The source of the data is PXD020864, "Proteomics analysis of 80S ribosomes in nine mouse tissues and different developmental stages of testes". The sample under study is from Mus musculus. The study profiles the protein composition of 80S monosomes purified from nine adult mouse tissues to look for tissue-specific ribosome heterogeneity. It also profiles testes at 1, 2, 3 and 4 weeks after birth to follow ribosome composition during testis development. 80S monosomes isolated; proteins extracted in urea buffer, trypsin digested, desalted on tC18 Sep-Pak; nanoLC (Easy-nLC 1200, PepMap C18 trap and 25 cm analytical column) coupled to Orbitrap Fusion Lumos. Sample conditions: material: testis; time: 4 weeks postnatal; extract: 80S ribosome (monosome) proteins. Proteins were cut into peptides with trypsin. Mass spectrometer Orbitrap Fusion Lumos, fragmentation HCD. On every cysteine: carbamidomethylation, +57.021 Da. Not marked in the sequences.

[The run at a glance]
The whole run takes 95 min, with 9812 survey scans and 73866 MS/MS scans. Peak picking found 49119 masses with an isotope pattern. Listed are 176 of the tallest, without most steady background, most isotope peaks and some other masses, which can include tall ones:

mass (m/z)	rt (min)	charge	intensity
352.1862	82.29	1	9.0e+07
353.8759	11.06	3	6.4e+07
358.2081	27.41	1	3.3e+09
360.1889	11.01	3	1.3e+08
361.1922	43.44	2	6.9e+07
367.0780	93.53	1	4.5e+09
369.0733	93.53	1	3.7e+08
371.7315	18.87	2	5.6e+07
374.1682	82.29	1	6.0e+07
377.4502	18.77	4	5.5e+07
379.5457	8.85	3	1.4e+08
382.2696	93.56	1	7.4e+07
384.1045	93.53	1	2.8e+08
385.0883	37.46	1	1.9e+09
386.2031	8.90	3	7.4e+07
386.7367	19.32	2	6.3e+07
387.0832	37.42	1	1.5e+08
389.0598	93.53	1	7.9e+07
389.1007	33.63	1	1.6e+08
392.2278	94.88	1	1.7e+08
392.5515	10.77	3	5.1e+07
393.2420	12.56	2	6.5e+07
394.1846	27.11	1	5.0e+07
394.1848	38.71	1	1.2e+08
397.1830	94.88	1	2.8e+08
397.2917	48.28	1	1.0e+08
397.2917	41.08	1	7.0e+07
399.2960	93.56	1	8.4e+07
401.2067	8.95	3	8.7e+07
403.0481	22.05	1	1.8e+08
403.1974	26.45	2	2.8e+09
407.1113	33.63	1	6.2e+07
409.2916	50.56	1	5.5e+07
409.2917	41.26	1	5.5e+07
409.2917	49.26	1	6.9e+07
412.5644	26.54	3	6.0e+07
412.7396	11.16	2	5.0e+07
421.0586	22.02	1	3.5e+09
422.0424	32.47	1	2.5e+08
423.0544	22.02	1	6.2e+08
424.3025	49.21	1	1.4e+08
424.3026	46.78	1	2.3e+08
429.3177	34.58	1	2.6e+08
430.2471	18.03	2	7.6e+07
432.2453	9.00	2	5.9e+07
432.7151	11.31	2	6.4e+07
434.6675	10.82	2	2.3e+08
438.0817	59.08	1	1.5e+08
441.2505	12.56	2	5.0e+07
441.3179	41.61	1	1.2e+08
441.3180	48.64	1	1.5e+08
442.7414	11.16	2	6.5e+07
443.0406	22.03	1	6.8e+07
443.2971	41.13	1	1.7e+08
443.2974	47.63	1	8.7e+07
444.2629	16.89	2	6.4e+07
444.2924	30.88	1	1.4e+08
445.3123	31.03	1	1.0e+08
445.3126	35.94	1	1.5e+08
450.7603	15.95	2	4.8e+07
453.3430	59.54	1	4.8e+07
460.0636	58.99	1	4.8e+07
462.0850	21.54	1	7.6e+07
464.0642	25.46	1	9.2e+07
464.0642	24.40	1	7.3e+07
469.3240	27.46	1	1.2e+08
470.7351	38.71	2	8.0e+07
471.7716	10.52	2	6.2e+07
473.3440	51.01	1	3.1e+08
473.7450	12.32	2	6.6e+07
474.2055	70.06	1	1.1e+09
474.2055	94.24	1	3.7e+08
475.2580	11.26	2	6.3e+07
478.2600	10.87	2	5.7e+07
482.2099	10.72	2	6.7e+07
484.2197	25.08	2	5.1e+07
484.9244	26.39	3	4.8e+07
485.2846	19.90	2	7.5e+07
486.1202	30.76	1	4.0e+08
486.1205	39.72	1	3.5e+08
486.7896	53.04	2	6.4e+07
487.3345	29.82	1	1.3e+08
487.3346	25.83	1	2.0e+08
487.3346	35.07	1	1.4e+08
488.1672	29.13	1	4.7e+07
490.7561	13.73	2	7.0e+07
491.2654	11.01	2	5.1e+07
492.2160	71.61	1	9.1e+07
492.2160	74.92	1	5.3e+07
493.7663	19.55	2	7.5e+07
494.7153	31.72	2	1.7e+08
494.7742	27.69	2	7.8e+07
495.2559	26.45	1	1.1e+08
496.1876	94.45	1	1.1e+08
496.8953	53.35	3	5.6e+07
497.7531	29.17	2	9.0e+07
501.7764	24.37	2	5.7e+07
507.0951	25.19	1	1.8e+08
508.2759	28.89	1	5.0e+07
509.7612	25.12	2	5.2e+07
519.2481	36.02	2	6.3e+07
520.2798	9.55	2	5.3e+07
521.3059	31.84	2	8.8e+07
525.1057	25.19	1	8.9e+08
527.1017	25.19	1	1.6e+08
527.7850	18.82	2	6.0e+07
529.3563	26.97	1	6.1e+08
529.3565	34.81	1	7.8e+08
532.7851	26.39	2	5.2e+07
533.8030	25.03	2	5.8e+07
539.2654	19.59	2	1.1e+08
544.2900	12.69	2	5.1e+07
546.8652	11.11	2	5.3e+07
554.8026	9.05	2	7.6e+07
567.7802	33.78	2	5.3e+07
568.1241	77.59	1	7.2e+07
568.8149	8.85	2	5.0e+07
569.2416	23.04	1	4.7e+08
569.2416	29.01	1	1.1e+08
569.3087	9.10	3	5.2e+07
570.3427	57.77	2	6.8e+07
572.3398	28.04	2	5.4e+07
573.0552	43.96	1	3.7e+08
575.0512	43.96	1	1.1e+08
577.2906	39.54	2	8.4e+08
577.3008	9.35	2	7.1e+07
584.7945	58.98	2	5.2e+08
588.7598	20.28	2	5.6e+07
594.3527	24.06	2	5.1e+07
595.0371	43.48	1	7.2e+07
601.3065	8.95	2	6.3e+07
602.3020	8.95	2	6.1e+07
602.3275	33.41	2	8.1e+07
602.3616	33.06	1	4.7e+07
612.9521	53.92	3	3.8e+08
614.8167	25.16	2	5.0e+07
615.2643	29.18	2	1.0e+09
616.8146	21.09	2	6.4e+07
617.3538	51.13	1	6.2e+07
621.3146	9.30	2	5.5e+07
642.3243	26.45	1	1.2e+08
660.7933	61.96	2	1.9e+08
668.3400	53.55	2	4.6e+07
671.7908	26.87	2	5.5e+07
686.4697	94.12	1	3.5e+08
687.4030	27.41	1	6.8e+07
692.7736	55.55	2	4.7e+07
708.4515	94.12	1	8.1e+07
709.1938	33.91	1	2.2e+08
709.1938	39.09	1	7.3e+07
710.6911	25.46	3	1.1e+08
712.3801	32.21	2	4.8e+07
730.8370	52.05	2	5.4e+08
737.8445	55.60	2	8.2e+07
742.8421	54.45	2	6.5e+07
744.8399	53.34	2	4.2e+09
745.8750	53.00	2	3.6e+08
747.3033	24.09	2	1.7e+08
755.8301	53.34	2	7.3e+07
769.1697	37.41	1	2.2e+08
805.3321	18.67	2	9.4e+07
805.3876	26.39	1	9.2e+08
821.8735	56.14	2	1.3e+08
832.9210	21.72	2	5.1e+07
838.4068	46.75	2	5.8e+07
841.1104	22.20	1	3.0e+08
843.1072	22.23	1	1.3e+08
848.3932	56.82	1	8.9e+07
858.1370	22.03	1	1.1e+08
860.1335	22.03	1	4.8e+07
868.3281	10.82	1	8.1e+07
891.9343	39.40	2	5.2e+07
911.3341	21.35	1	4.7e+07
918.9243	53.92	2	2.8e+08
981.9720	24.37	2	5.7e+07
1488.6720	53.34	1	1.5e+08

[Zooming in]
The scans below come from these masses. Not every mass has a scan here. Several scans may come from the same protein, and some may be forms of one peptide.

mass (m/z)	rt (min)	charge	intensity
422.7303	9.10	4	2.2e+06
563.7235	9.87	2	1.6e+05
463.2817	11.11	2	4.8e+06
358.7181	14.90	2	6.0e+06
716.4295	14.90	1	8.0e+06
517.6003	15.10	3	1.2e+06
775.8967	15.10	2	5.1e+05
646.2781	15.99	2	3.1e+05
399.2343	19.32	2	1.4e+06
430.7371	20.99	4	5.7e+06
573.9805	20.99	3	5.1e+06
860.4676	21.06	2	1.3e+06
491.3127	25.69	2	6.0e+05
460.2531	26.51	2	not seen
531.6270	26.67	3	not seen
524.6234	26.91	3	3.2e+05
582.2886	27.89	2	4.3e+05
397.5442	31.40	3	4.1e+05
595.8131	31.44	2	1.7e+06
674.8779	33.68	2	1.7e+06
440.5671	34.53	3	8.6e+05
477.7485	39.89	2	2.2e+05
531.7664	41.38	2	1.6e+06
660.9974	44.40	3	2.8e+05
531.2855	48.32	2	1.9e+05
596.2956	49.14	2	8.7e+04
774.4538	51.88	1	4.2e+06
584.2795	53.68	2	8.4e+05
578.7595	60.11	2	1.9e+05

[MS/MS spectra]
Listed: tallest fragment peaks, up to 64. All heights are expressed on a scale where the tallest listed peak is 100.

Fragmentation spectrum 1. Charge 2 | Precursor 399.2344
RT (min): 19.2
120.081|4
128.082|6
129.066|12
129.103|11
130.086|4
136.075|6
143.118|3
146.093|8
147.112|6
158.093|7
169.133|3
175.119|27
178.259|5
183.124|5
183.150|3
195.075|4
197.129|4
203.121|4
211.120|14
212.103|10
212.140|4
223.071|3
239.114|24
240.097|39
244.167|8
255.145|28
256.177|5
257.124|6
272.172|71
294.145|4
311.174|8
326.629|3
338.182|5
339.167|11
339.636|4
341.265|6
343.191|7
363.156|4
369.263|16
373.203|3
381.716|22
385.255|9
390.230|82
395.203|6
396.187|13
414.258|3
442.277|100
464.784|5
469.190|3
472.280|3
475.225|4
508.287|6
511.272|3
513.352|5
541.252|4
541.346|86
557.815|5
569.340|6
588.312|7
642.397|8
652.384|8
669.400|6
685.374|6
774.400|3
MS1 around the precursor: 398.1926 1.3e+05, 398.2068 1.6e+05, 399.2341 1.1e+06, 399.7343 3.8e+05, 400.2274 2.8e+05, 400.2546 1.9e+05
Peptide call: QQVGIPR, very strong
From: Protein boule-like (Boll, Q924M5)
Peaks accounted for:
ion	m/z
y4	442.277
y5	541.346
precursor-H2O++	390.230
y2	272.172
b2-NH3	240.097
y2-NH3	255.145
y1	175.119
b2-H2O	239.114
b4-NH3	396.187
b3-NH3	339.167
y3	385.255
y6-NH3	652.384
y1-NH3	158.093
b4-H2O	395.203
b5-H2O	508.287
b2	257.124
y6	669.400
b3-H2O	338.182

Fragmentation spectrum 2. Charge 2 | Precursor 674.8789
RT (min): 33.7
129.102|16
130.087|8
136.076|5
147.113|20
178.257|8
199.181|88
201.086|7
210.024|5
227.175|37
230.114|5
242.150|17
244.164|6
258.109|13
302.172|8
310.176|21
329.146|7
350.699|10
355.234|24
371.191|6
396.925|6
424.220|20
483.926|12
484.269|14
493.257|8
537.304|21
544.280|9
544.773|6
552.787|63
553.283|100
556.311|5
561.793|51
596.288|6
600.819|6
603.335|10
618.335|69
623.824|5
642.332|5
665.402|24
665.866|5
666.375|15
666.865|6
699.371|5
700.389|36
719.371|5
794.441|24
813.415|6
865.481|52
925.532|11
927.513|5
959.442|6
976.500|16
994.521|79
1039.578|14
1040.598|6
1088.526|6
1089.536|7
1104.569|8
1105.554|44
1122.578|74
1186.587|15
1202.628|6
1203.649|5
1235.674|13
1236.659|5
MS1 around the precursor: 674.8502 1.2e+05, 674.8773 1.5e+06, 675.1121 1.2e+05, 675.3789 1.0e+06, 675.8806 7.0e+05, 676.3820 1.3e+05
Peptide call: ILQEAEKLNYK, very strong
From: Protein boule-like (Boll, Q924M5)
Peaks accounted for:
ion	m/z
y9-NH3++	553.283
a2	199.181
y8	994.521
y9	1122.578
y10++	618.335
y9-H2O++	552.787
y7	865.481
y9++	561.793
y9-NH3	1105.554
b2	227.175
b3	355.234
y6	794.441
y5	665.402
y2	310.176
y4	537.304
y3	424.220
y1	147.113
internal-LQ	242.150
y1-H2O	129.102
b9	1039.578
internal-QE	258.109
y10	1235.674
b8	925.532
y9-H2O	1104.569
y1-NH3	130.087
internal-EA	201.086
internal-QEA	329.146
internal-LQE	371.191
immonium Y	136.076
precursor-H2O++	665.866
internal-QE-CO	230.114

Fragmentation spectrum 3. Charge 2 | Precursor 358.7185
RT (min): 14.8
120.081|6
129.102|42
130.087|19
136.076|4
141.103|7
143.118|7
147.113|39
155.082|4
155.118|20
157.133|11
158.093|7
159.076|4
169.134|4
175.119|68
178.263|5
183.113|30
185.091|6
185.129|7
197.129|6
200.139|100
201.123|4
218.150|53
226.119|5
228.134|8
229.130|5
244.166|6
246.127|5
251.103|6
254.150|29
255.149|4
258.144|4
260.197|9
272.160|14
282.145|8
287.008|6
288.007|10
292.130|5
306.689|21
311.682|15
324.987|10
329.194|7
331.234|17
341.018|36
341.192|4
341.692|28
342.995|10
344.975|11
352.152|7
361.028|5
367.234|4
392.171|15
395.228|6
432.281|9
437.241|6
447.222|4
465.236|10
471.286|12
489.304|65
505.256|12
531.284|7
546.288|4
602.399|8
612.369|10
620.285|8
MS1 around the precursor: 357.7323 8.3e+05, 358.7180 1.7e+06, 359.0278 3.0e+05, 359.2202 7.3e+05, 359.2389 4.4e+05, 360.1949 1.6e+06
Peptide call: NLGTIAK, strong
From: Heat shock protein HSP 90-alpha (Hsp90aa1, P07901) (or a close relative)
Peaks accounted for:
ion	m/z
a2	200.139
y5	489.304
y2	218.150
y1-H2O	129.102
y1	147.113
internal-LGT-H2O	254.150
y1-NH3	130.087
y3	331.234
internal-LGT	272.160
y4	432.281
b2	228.134
y2-NH3	201.123

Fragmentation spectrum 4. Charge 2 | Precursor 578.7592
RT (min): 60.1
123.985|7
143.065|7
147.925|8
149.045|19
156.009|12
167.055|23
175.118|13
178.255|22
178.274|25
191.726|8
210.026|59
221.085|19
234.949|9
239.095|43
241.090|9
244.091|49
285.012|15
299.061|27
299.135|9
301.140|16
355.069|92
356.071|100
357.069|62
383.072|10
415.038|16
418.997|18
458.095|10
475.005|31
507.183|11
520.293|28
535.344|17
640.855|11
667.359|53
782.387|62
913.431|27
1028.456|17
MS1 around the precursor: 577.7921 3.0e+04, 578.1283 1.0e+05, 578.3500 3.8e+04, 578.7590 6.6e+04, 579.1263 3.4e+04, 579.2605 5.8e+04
Peptide call: AGDMDFTMIR, very strong
From: Scavenger receptor class A member 5 (Scara5, Q8K299)
Peaks accounted for:
ion	m/z
y6	782.387
y5	667.359
b3	244.091
y4	520.293
y7	913.431
y8	1028.456
y1	175.118

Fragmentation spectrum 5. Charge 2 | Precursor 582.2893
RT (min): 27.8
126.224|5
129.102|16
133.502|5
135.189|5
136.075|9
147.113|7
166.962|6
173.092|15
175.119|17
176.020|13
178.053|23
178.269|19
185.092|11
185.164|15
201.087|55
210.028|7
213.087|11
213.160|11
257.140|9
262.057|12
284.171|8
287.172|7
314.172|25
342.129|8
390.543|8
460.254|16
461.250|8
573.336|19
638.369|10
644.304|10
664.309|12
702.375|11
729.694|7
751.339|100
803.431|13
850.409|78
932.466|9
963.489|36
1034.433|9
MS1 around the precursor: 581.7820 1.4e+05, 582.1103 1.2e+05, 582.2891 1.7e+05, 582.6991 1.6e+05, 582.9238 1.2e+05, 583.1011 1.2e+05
Peptide call: AEIVSCEVTR, very strong
From: Intercellular adhesion molecule 1 (Tcam1, Q99NB3)
Peaks accounted for:
ion	m/z
y6	751.339
y7	850.409
b2	201.087
y8	963.489
b3	314.172
y1	175.119
a2	173.092
internal-IV-CO	185.164
y5	664.309
internal-IV	213.160
Looks chimeric with: ETETELAVDR [z=2] - y4 460.254, y5 573.336, y6 702.375, y7 803.431, y8 932.466

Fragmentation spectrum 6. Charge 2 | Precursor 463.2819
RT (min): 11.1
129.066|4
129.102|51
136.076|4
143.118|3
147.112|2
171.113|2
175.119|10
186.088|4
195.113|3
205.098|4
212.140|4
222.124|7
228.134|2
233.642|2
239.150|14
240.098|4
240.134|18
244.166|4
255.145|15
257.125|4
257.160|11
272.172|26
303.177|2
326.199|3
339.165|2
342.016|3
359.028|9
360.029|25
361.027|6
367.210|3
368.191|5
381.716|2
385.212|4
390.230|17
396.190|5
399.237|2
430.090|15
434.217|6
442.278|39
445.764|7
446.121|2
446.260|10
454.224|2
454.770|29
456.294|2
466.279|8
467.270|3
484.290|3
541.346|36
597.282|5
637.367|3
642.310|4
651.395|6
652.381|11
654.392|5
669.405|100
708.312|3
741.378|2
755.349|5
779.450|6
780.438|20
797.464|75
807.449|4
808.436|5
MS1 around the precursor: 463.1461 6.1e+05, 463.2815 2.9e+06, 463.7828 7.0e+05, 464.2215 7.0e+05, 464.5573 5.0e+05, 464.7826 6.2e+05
Against scan 1, this peptide measures about 128.10 Da heavier. Shared peaks include scan 1's y1, y2, y4, y5 and y6.
Peptide call: KQQVGIPR, very strong
From: Protein boule-like (Boll, Q924M5)
Peaks accounted for:
ion	m/z
y6	669.405
y7	797.464
y4	442.278
y5	541.346
precursor-NH3++	454.770
y2	272.172
y7-NH3	780.438
b2-NH3	240.134
y2-NH3	255.145
b2-H2O	239.150
y6-NH3	652.381
b2	257.160
y1	175.119
b4-H2O	466.279
b3-NH3	368.191
b6	654.392
internal-QQ	257.125
b4	484.290
internal-GI-CO	143.118
b3-H2O	367.210
b6-NH3	637.367
internal-QV	228.134
a4	456.294
internal-GI	171.113
y7++	399.237
b4-H2O++	233.642

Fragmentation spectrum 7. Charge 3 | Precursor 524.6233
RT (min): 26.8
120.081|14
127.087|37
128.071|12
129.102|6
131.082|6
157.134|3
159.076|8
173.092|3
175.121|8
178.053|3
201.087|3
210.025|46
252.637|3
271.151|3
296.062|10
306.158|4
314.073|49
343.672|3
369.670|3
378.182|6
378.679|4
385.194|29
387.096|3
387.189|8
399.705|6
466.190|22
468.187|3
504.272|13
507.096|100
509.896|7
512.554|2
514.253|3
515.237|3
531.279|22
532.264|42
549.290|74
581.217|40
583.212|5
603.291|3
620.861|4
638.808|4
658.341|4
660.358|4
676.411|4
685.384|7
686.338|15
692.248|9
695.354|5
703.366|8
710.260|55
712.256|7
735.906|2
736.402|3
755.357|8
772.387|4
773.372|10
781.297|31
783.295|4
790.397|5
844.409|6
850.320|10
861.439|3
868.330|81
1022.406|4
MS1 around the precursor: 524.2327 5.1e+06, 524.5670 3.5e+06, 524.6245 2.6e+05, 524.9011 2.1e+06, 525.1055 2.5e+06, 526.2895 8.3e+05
Peptide call: TTESQLHVLYKPR, strong
From: Intercellular adhesion molecule 1 (Tcam1, Q99NB3)
Peaks accounted for:
ion	m/z
y1	175.121
y11++	685.384
y10++	620.861
y5	676.411
y12++ iso1	736.402
y12++	735.906

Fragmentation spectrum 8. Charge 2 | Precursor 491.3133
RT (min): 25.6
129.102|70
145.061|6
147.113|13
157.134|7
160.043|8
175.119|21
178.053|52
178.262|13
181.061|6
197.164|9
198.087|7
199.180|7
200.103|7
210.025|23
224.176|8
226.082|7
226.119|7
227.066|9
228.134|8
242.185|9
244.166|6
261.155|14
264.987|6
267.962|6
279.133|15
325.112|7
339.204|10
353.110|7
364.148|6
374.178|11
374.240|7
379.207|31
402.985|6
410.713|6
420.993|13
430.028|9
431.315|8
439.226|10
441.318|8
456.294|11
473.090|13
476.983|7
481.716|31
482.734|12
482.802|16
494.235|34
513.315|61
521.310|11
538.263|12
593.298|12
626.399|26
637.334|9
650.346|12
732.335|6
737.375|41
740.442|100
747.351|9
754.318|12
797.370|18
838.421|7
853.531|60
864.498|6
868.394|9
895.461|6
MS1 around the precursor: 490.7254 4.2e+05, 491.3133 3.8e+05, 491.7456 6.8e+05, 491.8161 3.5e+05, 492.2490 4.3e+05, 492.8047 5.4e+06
Peptide call: KLNIGPAIR, very strong
From: Protein boule-like (Boll, Q924M5)
Peaks accounted for:
ion	m/z
y7	740.442
y5	513.315
y8	853.531
y6	626.399
y1	175.119
precursor-NH3++	482.802
y4	456.294
b3-NH3	339.204
b2	242.185
b2-H2O	224.176
internal-GPA	226.119

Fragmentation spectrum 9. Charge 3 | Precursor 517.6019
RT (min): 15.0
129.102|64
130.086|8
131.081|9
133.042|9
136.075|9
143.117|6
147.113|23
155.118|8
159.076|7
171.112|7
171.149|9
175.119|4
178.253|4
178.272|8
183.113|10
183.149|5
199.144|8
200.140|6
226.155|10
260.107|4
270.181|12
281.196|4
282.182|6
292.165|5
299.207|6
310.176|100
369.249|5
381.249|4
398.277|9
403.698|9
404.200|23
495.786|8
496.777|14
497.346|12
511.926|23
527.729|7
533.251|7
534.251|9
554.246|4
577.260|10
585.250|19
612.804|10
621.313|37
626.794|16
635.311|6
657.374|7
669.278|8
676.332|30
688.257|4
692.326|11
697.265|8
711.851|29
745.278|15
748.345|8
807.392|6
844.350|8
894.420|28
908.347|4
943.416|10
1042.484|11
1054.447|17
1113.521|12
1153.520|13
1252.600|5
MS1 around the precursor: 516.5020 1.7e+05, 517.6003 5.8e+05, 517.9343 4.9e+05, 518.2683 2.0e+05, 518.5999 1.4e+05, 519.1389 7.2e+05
Peptide call: KAVVVCPKDEDYK, very strong
From: Heterogeneous nuclear ribonucleoprotein U (Hnrnpu, Q8VEK3)
Peaks accounted for:
ion	m/z
y2	310.176
y1-H2O	129.102
b11++	621.313
y11++	676.332
y12++	711.851
y7	894.420
precursor-NH3+++	511.926
y1	147.113
internal-PKDED	585.250
y8	1054.447
y10++	626.794
y9	1153.520
b5	497.346
internal-AVV	270.181
b11-NH3++	612.804
b2-NH3	183.113
y9++	577.260
internal-PK	226.155
b4	398.277
immonium Y	136.075
internal-VV-CO	171.149
immonium C(cam)	133.042
internal-VV	199.144
y1-NH3	130.086
y5	669.278
internal-AV	171.112
y8++	527.729
b6	657.374
b2	200.140
internal-AV-CO	143.117
b3	299.207
b3-NH3	282.182
y2-H2O	292.165
y10	1252.600
internal-AVVV	369.249
y4	554.246
b4-NH3	381.249
internal-VC	260.107
b3-H2O	281.196

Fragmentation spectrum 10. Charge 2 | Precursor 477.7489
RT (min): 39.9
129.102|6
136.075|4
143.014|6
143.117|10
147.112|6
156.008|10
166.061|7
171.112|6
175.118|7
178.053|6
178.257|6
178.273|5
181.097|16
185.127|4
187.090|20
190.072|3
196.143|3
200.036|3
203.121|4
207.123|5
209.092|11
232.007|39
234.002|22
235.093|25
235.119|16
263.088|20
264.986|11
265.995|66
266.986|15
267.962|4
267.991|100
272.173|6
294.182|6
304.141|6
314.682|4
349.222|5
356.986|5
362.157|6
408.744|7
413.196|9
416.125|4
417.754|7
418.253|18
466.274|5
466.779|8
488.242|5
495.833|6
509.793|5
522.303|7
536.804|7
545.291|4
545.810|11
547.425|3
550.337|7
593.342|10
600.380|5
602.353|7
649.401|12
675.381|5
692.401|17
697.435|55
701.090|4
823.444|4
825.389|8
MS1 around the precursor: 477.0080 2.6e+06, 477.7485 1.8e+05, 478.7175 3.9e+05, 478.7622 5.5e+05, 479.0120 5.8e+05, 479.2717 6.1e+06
Peptide call: MMVAGFK(carb)K, weak
From: Heterogeneous nuclear ribonucleoprotein U (Hnrnpu, Q8VEK3), if the peptide is right
Peaks accounted for:
ion	m/z
a2	235.093
b2	263.088
y6	692.401
y5	593.342
y4	522.303
y1-H2O	129.102
b3	362.157
y1	147.112
y6-NH3	675.381
y7	823.444

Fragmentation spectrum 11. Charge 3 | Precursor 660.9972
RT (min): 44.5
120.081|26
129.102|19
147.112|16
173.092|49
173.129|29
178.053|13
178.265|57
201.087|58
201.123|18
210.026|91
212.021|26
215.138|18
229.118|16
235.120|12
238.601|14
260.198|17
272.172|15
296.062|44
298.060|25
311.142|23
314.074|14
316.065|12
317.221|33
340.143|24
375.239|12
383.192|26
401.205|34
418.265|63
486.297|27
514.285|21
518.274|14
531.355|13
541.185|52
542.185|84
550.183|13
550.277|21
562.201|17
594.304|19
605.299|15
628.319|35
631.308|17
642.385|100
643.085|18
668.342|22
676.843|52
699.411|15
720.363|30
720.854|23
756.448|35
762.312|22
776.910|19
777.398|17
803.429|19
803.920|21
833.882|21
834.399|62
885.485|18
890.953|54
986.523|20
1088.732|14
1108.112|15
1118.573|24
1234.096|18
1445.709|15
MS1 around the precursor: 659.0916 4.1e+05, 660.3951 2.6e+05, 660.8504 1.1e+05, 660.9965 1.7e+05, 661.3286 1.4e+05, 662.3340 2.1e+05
Peptide call: AELDLSPHGGGLFHGSSATK, strong
From: Intercellular adhesion molecule 1 (Tcam1, Q99NB3)
Peaks accounted for:
ion	m/z
y8	834.399
b2	201.087
y18++	890.953
y14++	676.843
a2	173.092
y13++	628.319
y15++	720.363
immonium F	120.081
y12	1118.573
y6	550.277
y10-H2O	986.523
y18+++	594.304
y1-H2O	129.102
y16++	776.910
y1	147.112

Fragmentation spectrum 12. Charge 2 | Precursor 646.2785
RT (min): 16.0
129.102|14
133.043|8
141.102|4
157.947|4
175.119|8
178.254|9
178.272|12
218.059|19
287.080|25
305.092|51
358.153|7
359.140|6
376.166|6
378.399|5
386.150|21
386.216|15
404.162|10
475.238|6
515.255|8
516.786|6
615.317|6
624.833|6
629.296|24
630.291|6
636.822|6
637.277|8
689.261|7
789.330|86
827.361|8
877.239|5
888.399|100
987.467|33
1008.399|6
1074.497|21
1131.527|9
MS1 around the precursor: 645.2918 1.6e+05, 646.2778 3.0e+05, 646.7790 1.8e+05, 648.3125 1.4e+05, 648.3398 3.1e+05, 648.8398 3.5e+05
Peptide call: CGSVVCNEGGPR, very strong
From: Glycosylphosphatidylinositol anchored molecule like (Gml, E9PX31)
Peaks accounted for:
ion	m/z
y8	888.399
y7	789.330
b3	305.092
y9	987.467
b3-H2O	287.080
y6	629.296
b4-H2O	386.150
y10	1074.497
b2	218.059
y4	386.216
b4	404.162
y11	1131.527
a1	133.043
precursor-H2O++	637.277
y5	515.255
y1	175.119
a4	376.166

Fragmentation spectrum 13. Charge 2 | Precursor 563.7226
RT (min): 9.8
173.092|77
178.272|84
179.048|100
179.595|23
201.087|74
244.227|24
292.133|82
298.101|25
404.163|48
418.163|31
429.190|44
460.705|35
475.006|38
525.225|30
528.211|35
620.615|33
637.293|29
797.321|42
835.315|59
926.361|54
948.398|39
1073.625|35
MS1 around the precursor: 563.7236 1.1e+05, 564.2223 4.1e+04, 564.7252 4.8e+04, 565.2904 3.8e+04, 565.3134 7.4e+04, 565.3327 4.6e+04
Peptide call: AEECHAHLC, very strong
From: Intercellular adhesion molecule 1 (Tcam1, Q99NB3)
Peaks accounted for:
ion	m/z
y1	179.048
y2	292.133
a2	173.092
b2	201.087
b7	835.315
y7	926.361
y3	429.190
y6	797.321
b8	948.398
y8++	528.211
b7++	418.163
y5	637.293

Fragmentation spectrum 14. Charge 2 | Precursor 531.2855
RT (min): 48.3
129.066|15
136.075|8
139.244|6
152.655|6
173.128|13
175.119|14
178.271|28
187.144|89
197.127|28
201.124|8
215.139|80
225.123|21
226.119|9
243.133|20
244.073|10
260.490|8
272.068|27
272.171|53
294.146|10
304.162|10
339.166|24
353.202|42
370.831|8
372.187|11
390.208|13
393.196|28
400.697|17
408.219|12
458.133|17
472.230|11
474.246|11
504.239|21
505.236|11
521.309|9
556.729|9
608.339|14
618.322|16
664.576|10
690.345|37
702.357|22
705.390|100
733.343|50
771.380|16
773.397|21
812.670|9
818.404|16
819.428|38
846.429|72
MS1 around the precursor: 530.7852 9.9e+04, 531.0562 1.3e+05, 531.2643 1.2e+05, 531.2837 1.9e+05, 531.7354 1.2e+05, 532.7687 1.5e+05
Peptide call: ELNPSLNFK, strong / TLLDIDNTR via the M+1 peak, very weak
The fragments do not clearly separate these candidates.
From: CCR4-NOT transcription complex subunit 1 (Cnot1, Q6ZQ08)
Peaks accounted for (top candidate):
ion	m/z
y6	705.390
a2	215.139
y6++	353.202
y7	819.428
b3-H2O	339.166
b2-H2O	225.123
b2	243.133
y5	608.339
y3	408.219
y4	521.309

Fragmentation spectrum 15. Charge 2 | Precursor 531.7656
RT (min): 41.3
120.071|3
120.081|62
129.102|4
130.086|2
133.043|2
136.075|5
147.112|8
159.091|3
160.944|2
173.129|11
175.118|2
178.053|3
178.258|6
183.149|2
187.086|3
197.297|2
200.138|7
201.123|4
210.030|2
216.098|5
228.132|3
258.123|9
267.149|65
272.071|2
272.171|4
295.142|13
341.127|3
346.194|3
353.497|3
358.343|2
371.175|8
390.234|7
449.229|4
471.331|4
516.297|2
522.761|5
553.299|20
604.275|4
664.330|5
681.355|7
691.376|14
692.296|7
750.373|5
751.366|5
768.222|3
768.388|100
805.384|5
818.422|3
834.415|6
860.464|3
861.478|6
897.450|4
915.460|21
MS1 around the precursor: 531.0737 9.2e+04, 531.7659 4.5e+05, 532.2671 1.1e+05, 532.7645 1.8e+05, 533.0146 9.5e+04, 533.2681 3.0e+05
Peptide call: FFSQYGSVK, very strong
From: Protein boule-like (Boll, Q924M5)
Peaks accounted for:
ion	m/z
y7	768.388
a2	267.149
immonium F	120.081
y8	915.460
y5	553.299
b2	295.142
y1	147.112
y4	390.234
y6	681.355
y6-NH3	664.330
y7-H2O	750.373
immonium Y	136.075
y7-NH3	751.366
precursor-H2O++	522.761
internal-SQ	216.098
y8-H2O	897.450
y8-H2O++	449.229
y1-H2O	129.102
y1-NH3	130.086

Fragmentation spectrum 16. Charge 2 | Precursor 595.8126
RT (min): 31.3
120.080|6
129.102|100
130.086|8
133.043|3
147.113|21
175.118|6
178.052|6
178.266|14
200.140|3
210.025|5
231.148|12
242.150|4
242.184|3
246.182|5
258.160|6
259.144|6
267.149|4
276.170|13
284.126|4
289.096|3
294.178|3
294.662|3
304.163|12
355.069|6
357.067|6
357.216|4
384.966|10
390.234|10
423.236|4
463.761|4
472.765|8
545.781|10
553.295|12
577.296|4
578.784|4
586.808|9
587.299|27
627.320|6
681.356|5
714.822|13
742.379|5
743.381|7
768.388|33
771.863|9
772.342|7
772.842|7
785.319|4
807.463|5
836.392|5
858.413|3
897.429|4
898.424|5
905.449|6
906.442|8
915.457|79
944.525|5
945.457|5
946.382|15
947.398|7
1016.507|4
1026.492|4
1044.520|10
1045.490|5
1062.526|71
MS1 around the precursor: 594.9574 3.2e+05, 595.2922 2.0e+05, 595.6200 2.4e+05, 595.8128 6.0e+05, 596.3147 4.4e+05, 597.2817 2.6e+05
Relative to scan 15, this peptide measures about 128.09 Da heavier. Recurring here: that scan's y1, y4, y5, y6, y7 and y8. Moved by the same mass: that scan's b2 to 423.236 (b3 here).
Peptide call: KFFSQYGSVK, very strong
From: Protein boule-like (Boll, Q924M5)
Peaks accounted for:
ion	m/z
y1-H2O	129.102
y8	915.457
y9	1062.526
y7	768.388
precursor-NH3++	587.299
y1	147.113
b2	276.170
y5	553.295
y4	390.234
b9	1044.520
precursor-H2O++	586.808
y1-NH3	130.086
immonium F	120.080
b2-H2O	258.160
b2-NH3	259.144
y6	681.356
y8-NH3	898.424
y2	246.182
y9-NH3	1045.490
b3	423.236
b7	858.413

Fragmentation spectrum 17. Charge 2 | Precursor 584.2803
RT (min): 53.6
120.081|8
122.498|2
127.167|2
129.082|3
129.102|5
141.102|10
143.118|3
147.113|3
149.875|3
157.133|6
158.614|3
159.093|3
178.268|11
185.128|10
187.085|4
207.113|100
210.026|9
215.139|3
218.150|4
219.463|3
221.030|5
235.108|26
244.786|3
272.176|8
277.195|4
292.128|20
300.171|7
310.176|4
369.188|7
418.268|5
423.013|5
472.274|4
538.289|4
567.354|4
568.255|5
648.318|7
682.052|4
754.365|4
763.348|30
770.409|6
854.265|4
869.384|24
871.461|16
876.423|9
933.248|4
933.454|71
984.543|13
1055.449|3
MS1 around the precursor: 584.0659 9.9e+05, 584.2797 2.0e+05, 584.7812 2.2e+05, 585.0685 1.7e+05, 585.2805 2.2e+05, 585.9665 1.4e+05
Peptide call: SFGLDDDSLAK, very strong
From: Immunity related GTPase cinema (Irgc, D3Z720)
Peaks accounted for:
ion	m/z
a2	207.113
y9	933.454
y7	763.348
b2	235.108
b3	292.128
internal-LA	185.128
y8	876.423
immonium F	120.081
y6	648.318
internal-LA-CO	157.133
y4	418.268
y1-H2O	129.102
y2	218.150
y1	147.113

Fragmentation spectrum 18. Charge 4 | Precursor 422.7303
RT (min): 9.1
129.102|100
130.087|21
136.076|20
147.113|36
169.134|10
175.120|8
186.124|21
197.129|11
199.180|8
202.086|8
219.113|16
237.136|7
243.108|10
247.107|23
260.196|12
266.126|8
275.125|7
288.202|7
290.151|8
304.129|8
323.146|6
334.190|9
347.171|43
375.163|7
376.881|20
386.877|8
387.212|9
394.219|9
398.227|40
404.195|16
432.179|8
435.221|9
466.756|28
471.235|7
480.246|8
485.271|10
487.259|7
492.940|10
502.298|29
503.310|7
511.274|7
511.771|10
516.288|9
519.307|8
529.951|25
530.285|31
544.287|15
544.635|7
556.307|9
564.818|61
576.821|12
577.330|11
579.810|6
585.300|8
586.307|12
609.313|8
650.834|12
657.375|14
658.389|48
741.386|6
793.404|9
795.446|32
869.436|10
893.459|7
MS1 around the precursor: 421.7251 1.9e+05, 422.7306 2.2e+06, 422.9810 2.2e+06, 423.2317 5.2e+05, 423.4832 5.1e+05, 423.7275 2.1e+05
Peptide call: GAT(-h2o)YGKPVHHGVNQLK, strong
From: Large ribosomal subunit protein eL15 (Rpl15, Q9CZM2)
Peaks accounted for:
ion	m/z
y1-H2O	129.102
y10++	564.818
y6	658.389
a4	347.171
y7++	398.227
y1	147.113
y7	795.446
y4	502.298
y8++	466.756
internal-T(-h2o)Y	247.107
y1-NH3	130.087
internal-GK	186.124
immonium Y	136.076
y10+++	376.881
internal-T(-h2o)Y-CO	219.113
y12++	657.375
y2	260.196
b13++	650.834
internal-PV	197.129
internal-PV-CO	169.134
y13+++	492.940
internal-NQ	243.108
y4-NH3	485.271
y9++	516.288
y10-NH3++	556.307
internal-PVH	334.190
b12-NH3++	585.300
internal-T(-h2o)YG	304.129
internal-VH	237.136
b4	375.163
b9	893.459
internal-HH	275.125

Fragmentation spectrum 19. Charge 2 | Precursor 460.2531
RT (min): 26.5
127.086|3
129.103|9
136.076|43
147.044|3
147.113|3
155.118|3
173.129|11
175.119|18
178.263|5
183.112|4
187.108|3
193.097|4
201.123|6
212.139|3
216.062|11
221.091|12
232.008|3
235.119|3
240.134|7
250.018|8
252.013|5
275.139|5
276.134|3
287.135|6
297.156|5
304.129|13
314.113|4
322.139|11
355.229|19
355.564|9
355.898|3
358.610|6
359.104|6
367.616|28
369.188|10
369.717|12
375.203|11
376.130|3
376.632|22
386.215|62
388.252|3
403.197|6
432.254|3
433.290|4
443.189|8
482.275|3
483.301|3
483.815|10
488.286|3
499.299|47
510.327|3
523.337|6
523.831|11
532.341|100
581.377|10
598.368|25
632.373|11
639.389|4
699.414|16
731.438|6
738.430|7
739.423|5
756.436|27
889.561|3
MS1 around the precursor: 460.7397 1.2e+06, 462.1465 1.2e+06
Peptide call: YGTVIPNR, very strong
From: Protein boule-like (Boll, Q924M5)
Peaks accounted for:
ion	m/z
y3	386.215
y4	499.299
immonium Y	136.076
y7	756.436
y5	598.368
y1	175.119
y6	699.414
b3-H2O	304.129
b2	221.091
y7-H2O++	369.717
internal-TV-CO	173.129
b3	322.139
y3-NH3	369.188
y7-H2O	738.430
internal-TV	201.123
b4-H2O	403.197
internal-TV-H2O	183.112
a2	193.097
y4-NH3	482.275

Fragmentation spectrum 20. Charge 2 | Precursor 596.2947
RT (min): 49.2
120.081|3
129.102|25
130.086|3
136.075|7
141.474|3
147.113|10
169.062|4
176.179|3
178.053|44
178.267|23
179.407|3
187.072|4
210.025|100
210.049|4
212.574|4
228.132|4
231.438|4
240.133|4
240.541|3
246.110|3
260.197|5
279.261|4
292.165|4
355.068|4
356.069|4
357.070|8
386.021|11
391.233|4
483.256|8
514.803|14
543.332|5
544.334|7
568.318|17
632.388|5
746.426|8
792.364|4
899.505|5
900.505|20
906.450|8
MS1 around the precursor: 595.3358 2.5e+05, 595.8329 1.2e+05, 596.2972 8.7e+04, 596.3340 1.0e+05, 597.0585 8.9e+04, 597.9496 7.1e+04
Peptide call: EGVCNLQMLK, strong
From: ENTH domain containing 1 (Enthd1, E9Q1Z2)
Peaks accounted for:
ion	m/z
y1-H2O	129.102
y1	147.113
y7	906.450
y6	746.426
y5	632.388
y2	260.197
b2	187.072
y3	391.233
b2-H2O	169.062
y1-NH3	130.086

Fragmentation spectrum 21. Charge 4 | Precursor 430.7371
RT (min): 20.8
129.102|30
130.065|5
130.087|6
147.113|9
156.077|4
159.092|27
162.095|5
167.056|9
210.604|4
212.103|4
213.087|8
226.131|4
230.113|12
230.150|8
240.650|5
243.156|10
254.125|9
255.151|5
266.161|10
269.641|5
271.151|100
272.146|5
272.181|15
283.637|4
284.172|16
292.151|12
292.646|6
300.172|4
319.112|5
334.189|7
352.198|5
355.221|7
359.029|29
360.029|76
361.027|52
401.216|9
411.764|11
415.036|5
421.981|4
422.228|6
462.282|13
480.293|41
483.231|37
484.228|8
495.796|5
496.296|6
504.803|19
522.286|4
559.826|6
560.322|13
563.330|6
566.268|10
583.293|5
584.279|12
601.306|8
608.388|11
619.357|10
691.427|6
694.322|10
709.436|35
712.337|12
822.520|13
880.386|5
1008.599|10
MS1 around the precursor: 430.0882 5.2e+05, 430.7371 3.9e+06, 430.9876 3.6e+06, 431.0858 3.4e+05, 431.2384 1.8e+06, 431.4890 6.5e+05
Peptide call: RNPDTQWITKPVHK, very strong
From: Large ribosomal subunit protein eL15 (Rpl15, Q9CZM2)
Peaks accounted for:
ion	m/z
b2	271.151
y4	480.293
b4	483.231
y6	709.436
y1-H2O	129.102
immonium W	159.092
y8++	504.803
y2	284.172
y7	822.520
y4-H2O	462.282
y9-NH3++	560.322
b6	712.337
internal-TQ	230.113
b5	584.279
y7++	411.764
y5	608.388
b5-H2O	566.268
y8	1008.599
b6-H2O	694.322
y10++	619.357
a2	243.156
y2-H2O	266.161
b2-NH3	254.125
y1	147.113
internal-WIT	401.216
internal-PD	213.087
internal-TK	230.150
internal-PVH	334.189
y6++	355.221
y6-H2O	691.427
y1-NH3	130.087
b5++	292.646
y9-H2O++	559.826
y4++	240.650
y8-H2O++	495.796
b5-H2O++	283.637
internal-WI	300.172
internal-NP	212.103

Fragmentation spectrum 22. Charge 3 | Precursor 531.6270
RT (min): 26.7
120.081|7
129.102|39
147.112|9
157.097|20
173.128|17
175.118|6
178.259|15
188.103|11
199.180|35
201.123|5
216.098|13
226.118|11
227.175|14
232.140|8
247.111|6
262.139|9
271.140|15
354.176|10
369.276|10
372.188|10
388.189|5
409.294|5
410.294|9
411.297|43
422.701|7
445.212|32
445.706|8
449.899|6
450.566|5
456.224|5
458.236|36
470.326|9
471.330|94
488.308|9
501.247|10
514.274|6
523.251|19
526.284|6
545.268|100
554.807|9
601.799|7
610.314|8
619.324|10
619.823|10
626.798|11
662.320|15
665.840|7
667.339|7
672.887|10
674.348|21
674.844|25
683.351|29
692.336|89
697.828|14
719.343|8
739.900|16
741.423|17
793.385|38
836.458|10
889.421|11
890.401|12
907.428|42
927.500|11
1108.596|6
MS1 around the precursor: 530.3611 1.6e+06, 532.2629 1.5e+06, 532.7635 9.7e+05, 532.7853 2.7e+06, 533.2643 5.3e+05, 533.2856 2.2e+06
Peptide call: ILQEAEKLNYKDK via the M+1 peak, very strong
From: Protein boule-like (Boll, Q924M5)
Peaks accounted for:
ion	m/z
y1-H2O	129.102
a2	199.180
y11++	683.351
y11-NH3++	674.844
y11-H2O++	674.348
y12++	739.900
b2	227.175
y10++ iso1	619.823
y10++	619.324
y1	147.112
y9++	554.807
y2	262.139
y10-H2O++	610.314
y5	667.339
y9	1108.596

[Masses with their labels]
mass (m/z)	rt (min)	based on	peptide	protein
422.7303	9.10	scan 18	GAT(-h2o)YGKPVHHGVNQLK	Rpl15
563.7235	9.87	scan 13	AEECHAHLC	Tcam1
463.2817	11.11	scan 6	KQQVGIPR	Boll
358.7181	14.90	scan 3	NLGTIAK	Hsp90aa1 (or a close relative)
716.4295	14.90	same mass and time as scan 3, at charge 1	NLGTIAK	Hsp90aa1 (or a close relative)
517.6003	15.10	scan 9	KAVVVCPKDEDYK	Hnrnpu
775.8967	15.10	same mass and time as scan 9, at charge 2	KAVVVCPKDEDYK	Hnrnpu
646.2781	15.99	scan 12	CGSVVCNEGGPR	Gml
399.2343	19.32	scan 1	QQVGIPR	Boll
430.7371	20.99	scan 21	RNPDTQWITKPVHK	Rpl15
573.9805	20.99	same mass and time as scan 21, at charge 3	RNPDTQWITKPVHK	Rpl15
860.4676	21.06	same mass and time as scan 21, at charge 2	RNPDTQWITKPVHK	Rpl15
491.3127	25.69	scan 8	KLNIGPAIR	Boll
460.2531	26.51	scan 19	YGTVIPNR	Boll
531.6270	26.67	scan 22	ILQEAEKLNYKDK via the M+1 peak	Boll
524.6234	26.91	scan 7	TTESQLHVLYKPR	Tcam1
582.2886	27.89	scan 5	AEIVSCEVTR	Tcam1
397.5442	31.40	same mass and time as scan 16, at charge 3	KFFSQYGSVK	Boll
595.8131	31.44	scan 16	KFFSQYGSVK	Boll
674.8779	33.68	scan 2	ILQEAEKLNYK	Boll
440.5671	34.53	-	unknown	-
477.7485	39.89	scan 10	MMVAGFK(carb)K (only a guess)	Hnrnpu, if the peptide is right
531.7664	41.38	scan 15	FFSQYGSVK	Boll
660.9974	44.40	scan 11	AELDLSPHGGGLFHGSSATK	Tcam1
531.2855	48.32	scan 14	ELNPSLNFK	Cnot1
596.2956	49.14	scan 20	EGVCNLQMLK	Enthd1
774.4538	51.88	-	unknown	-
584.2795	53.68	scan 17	SFGLDDDSLAK	Irgc
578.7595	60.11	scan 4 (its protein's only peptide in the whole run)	AGDMDFTMIR	Scara5 (rests on one peptide)

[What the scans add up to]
- Scans 1, 2, 6, 8, 15, 16, 19 and 22: 8 peptides of Protein boule-like (Boll, Q924M5). These scans cover residues 39-46, 63-72 and 101-130 of its 293 residues.
- Scans 5, 7, 11 and 13: 4 peptides of Intercellular adhesion molecule 1 (Tcam1, Q99NB3). These scans cover residues 190-209, 233-242, 389-401 and 540-548 of its 548 residues.
- Scans 18 and 21: 2 peptides of Large ribosomal subunit protein eL15 (Rpl15, Q9CZM2). These scans cover residues 78-93 and 144-157 of its 204 residues.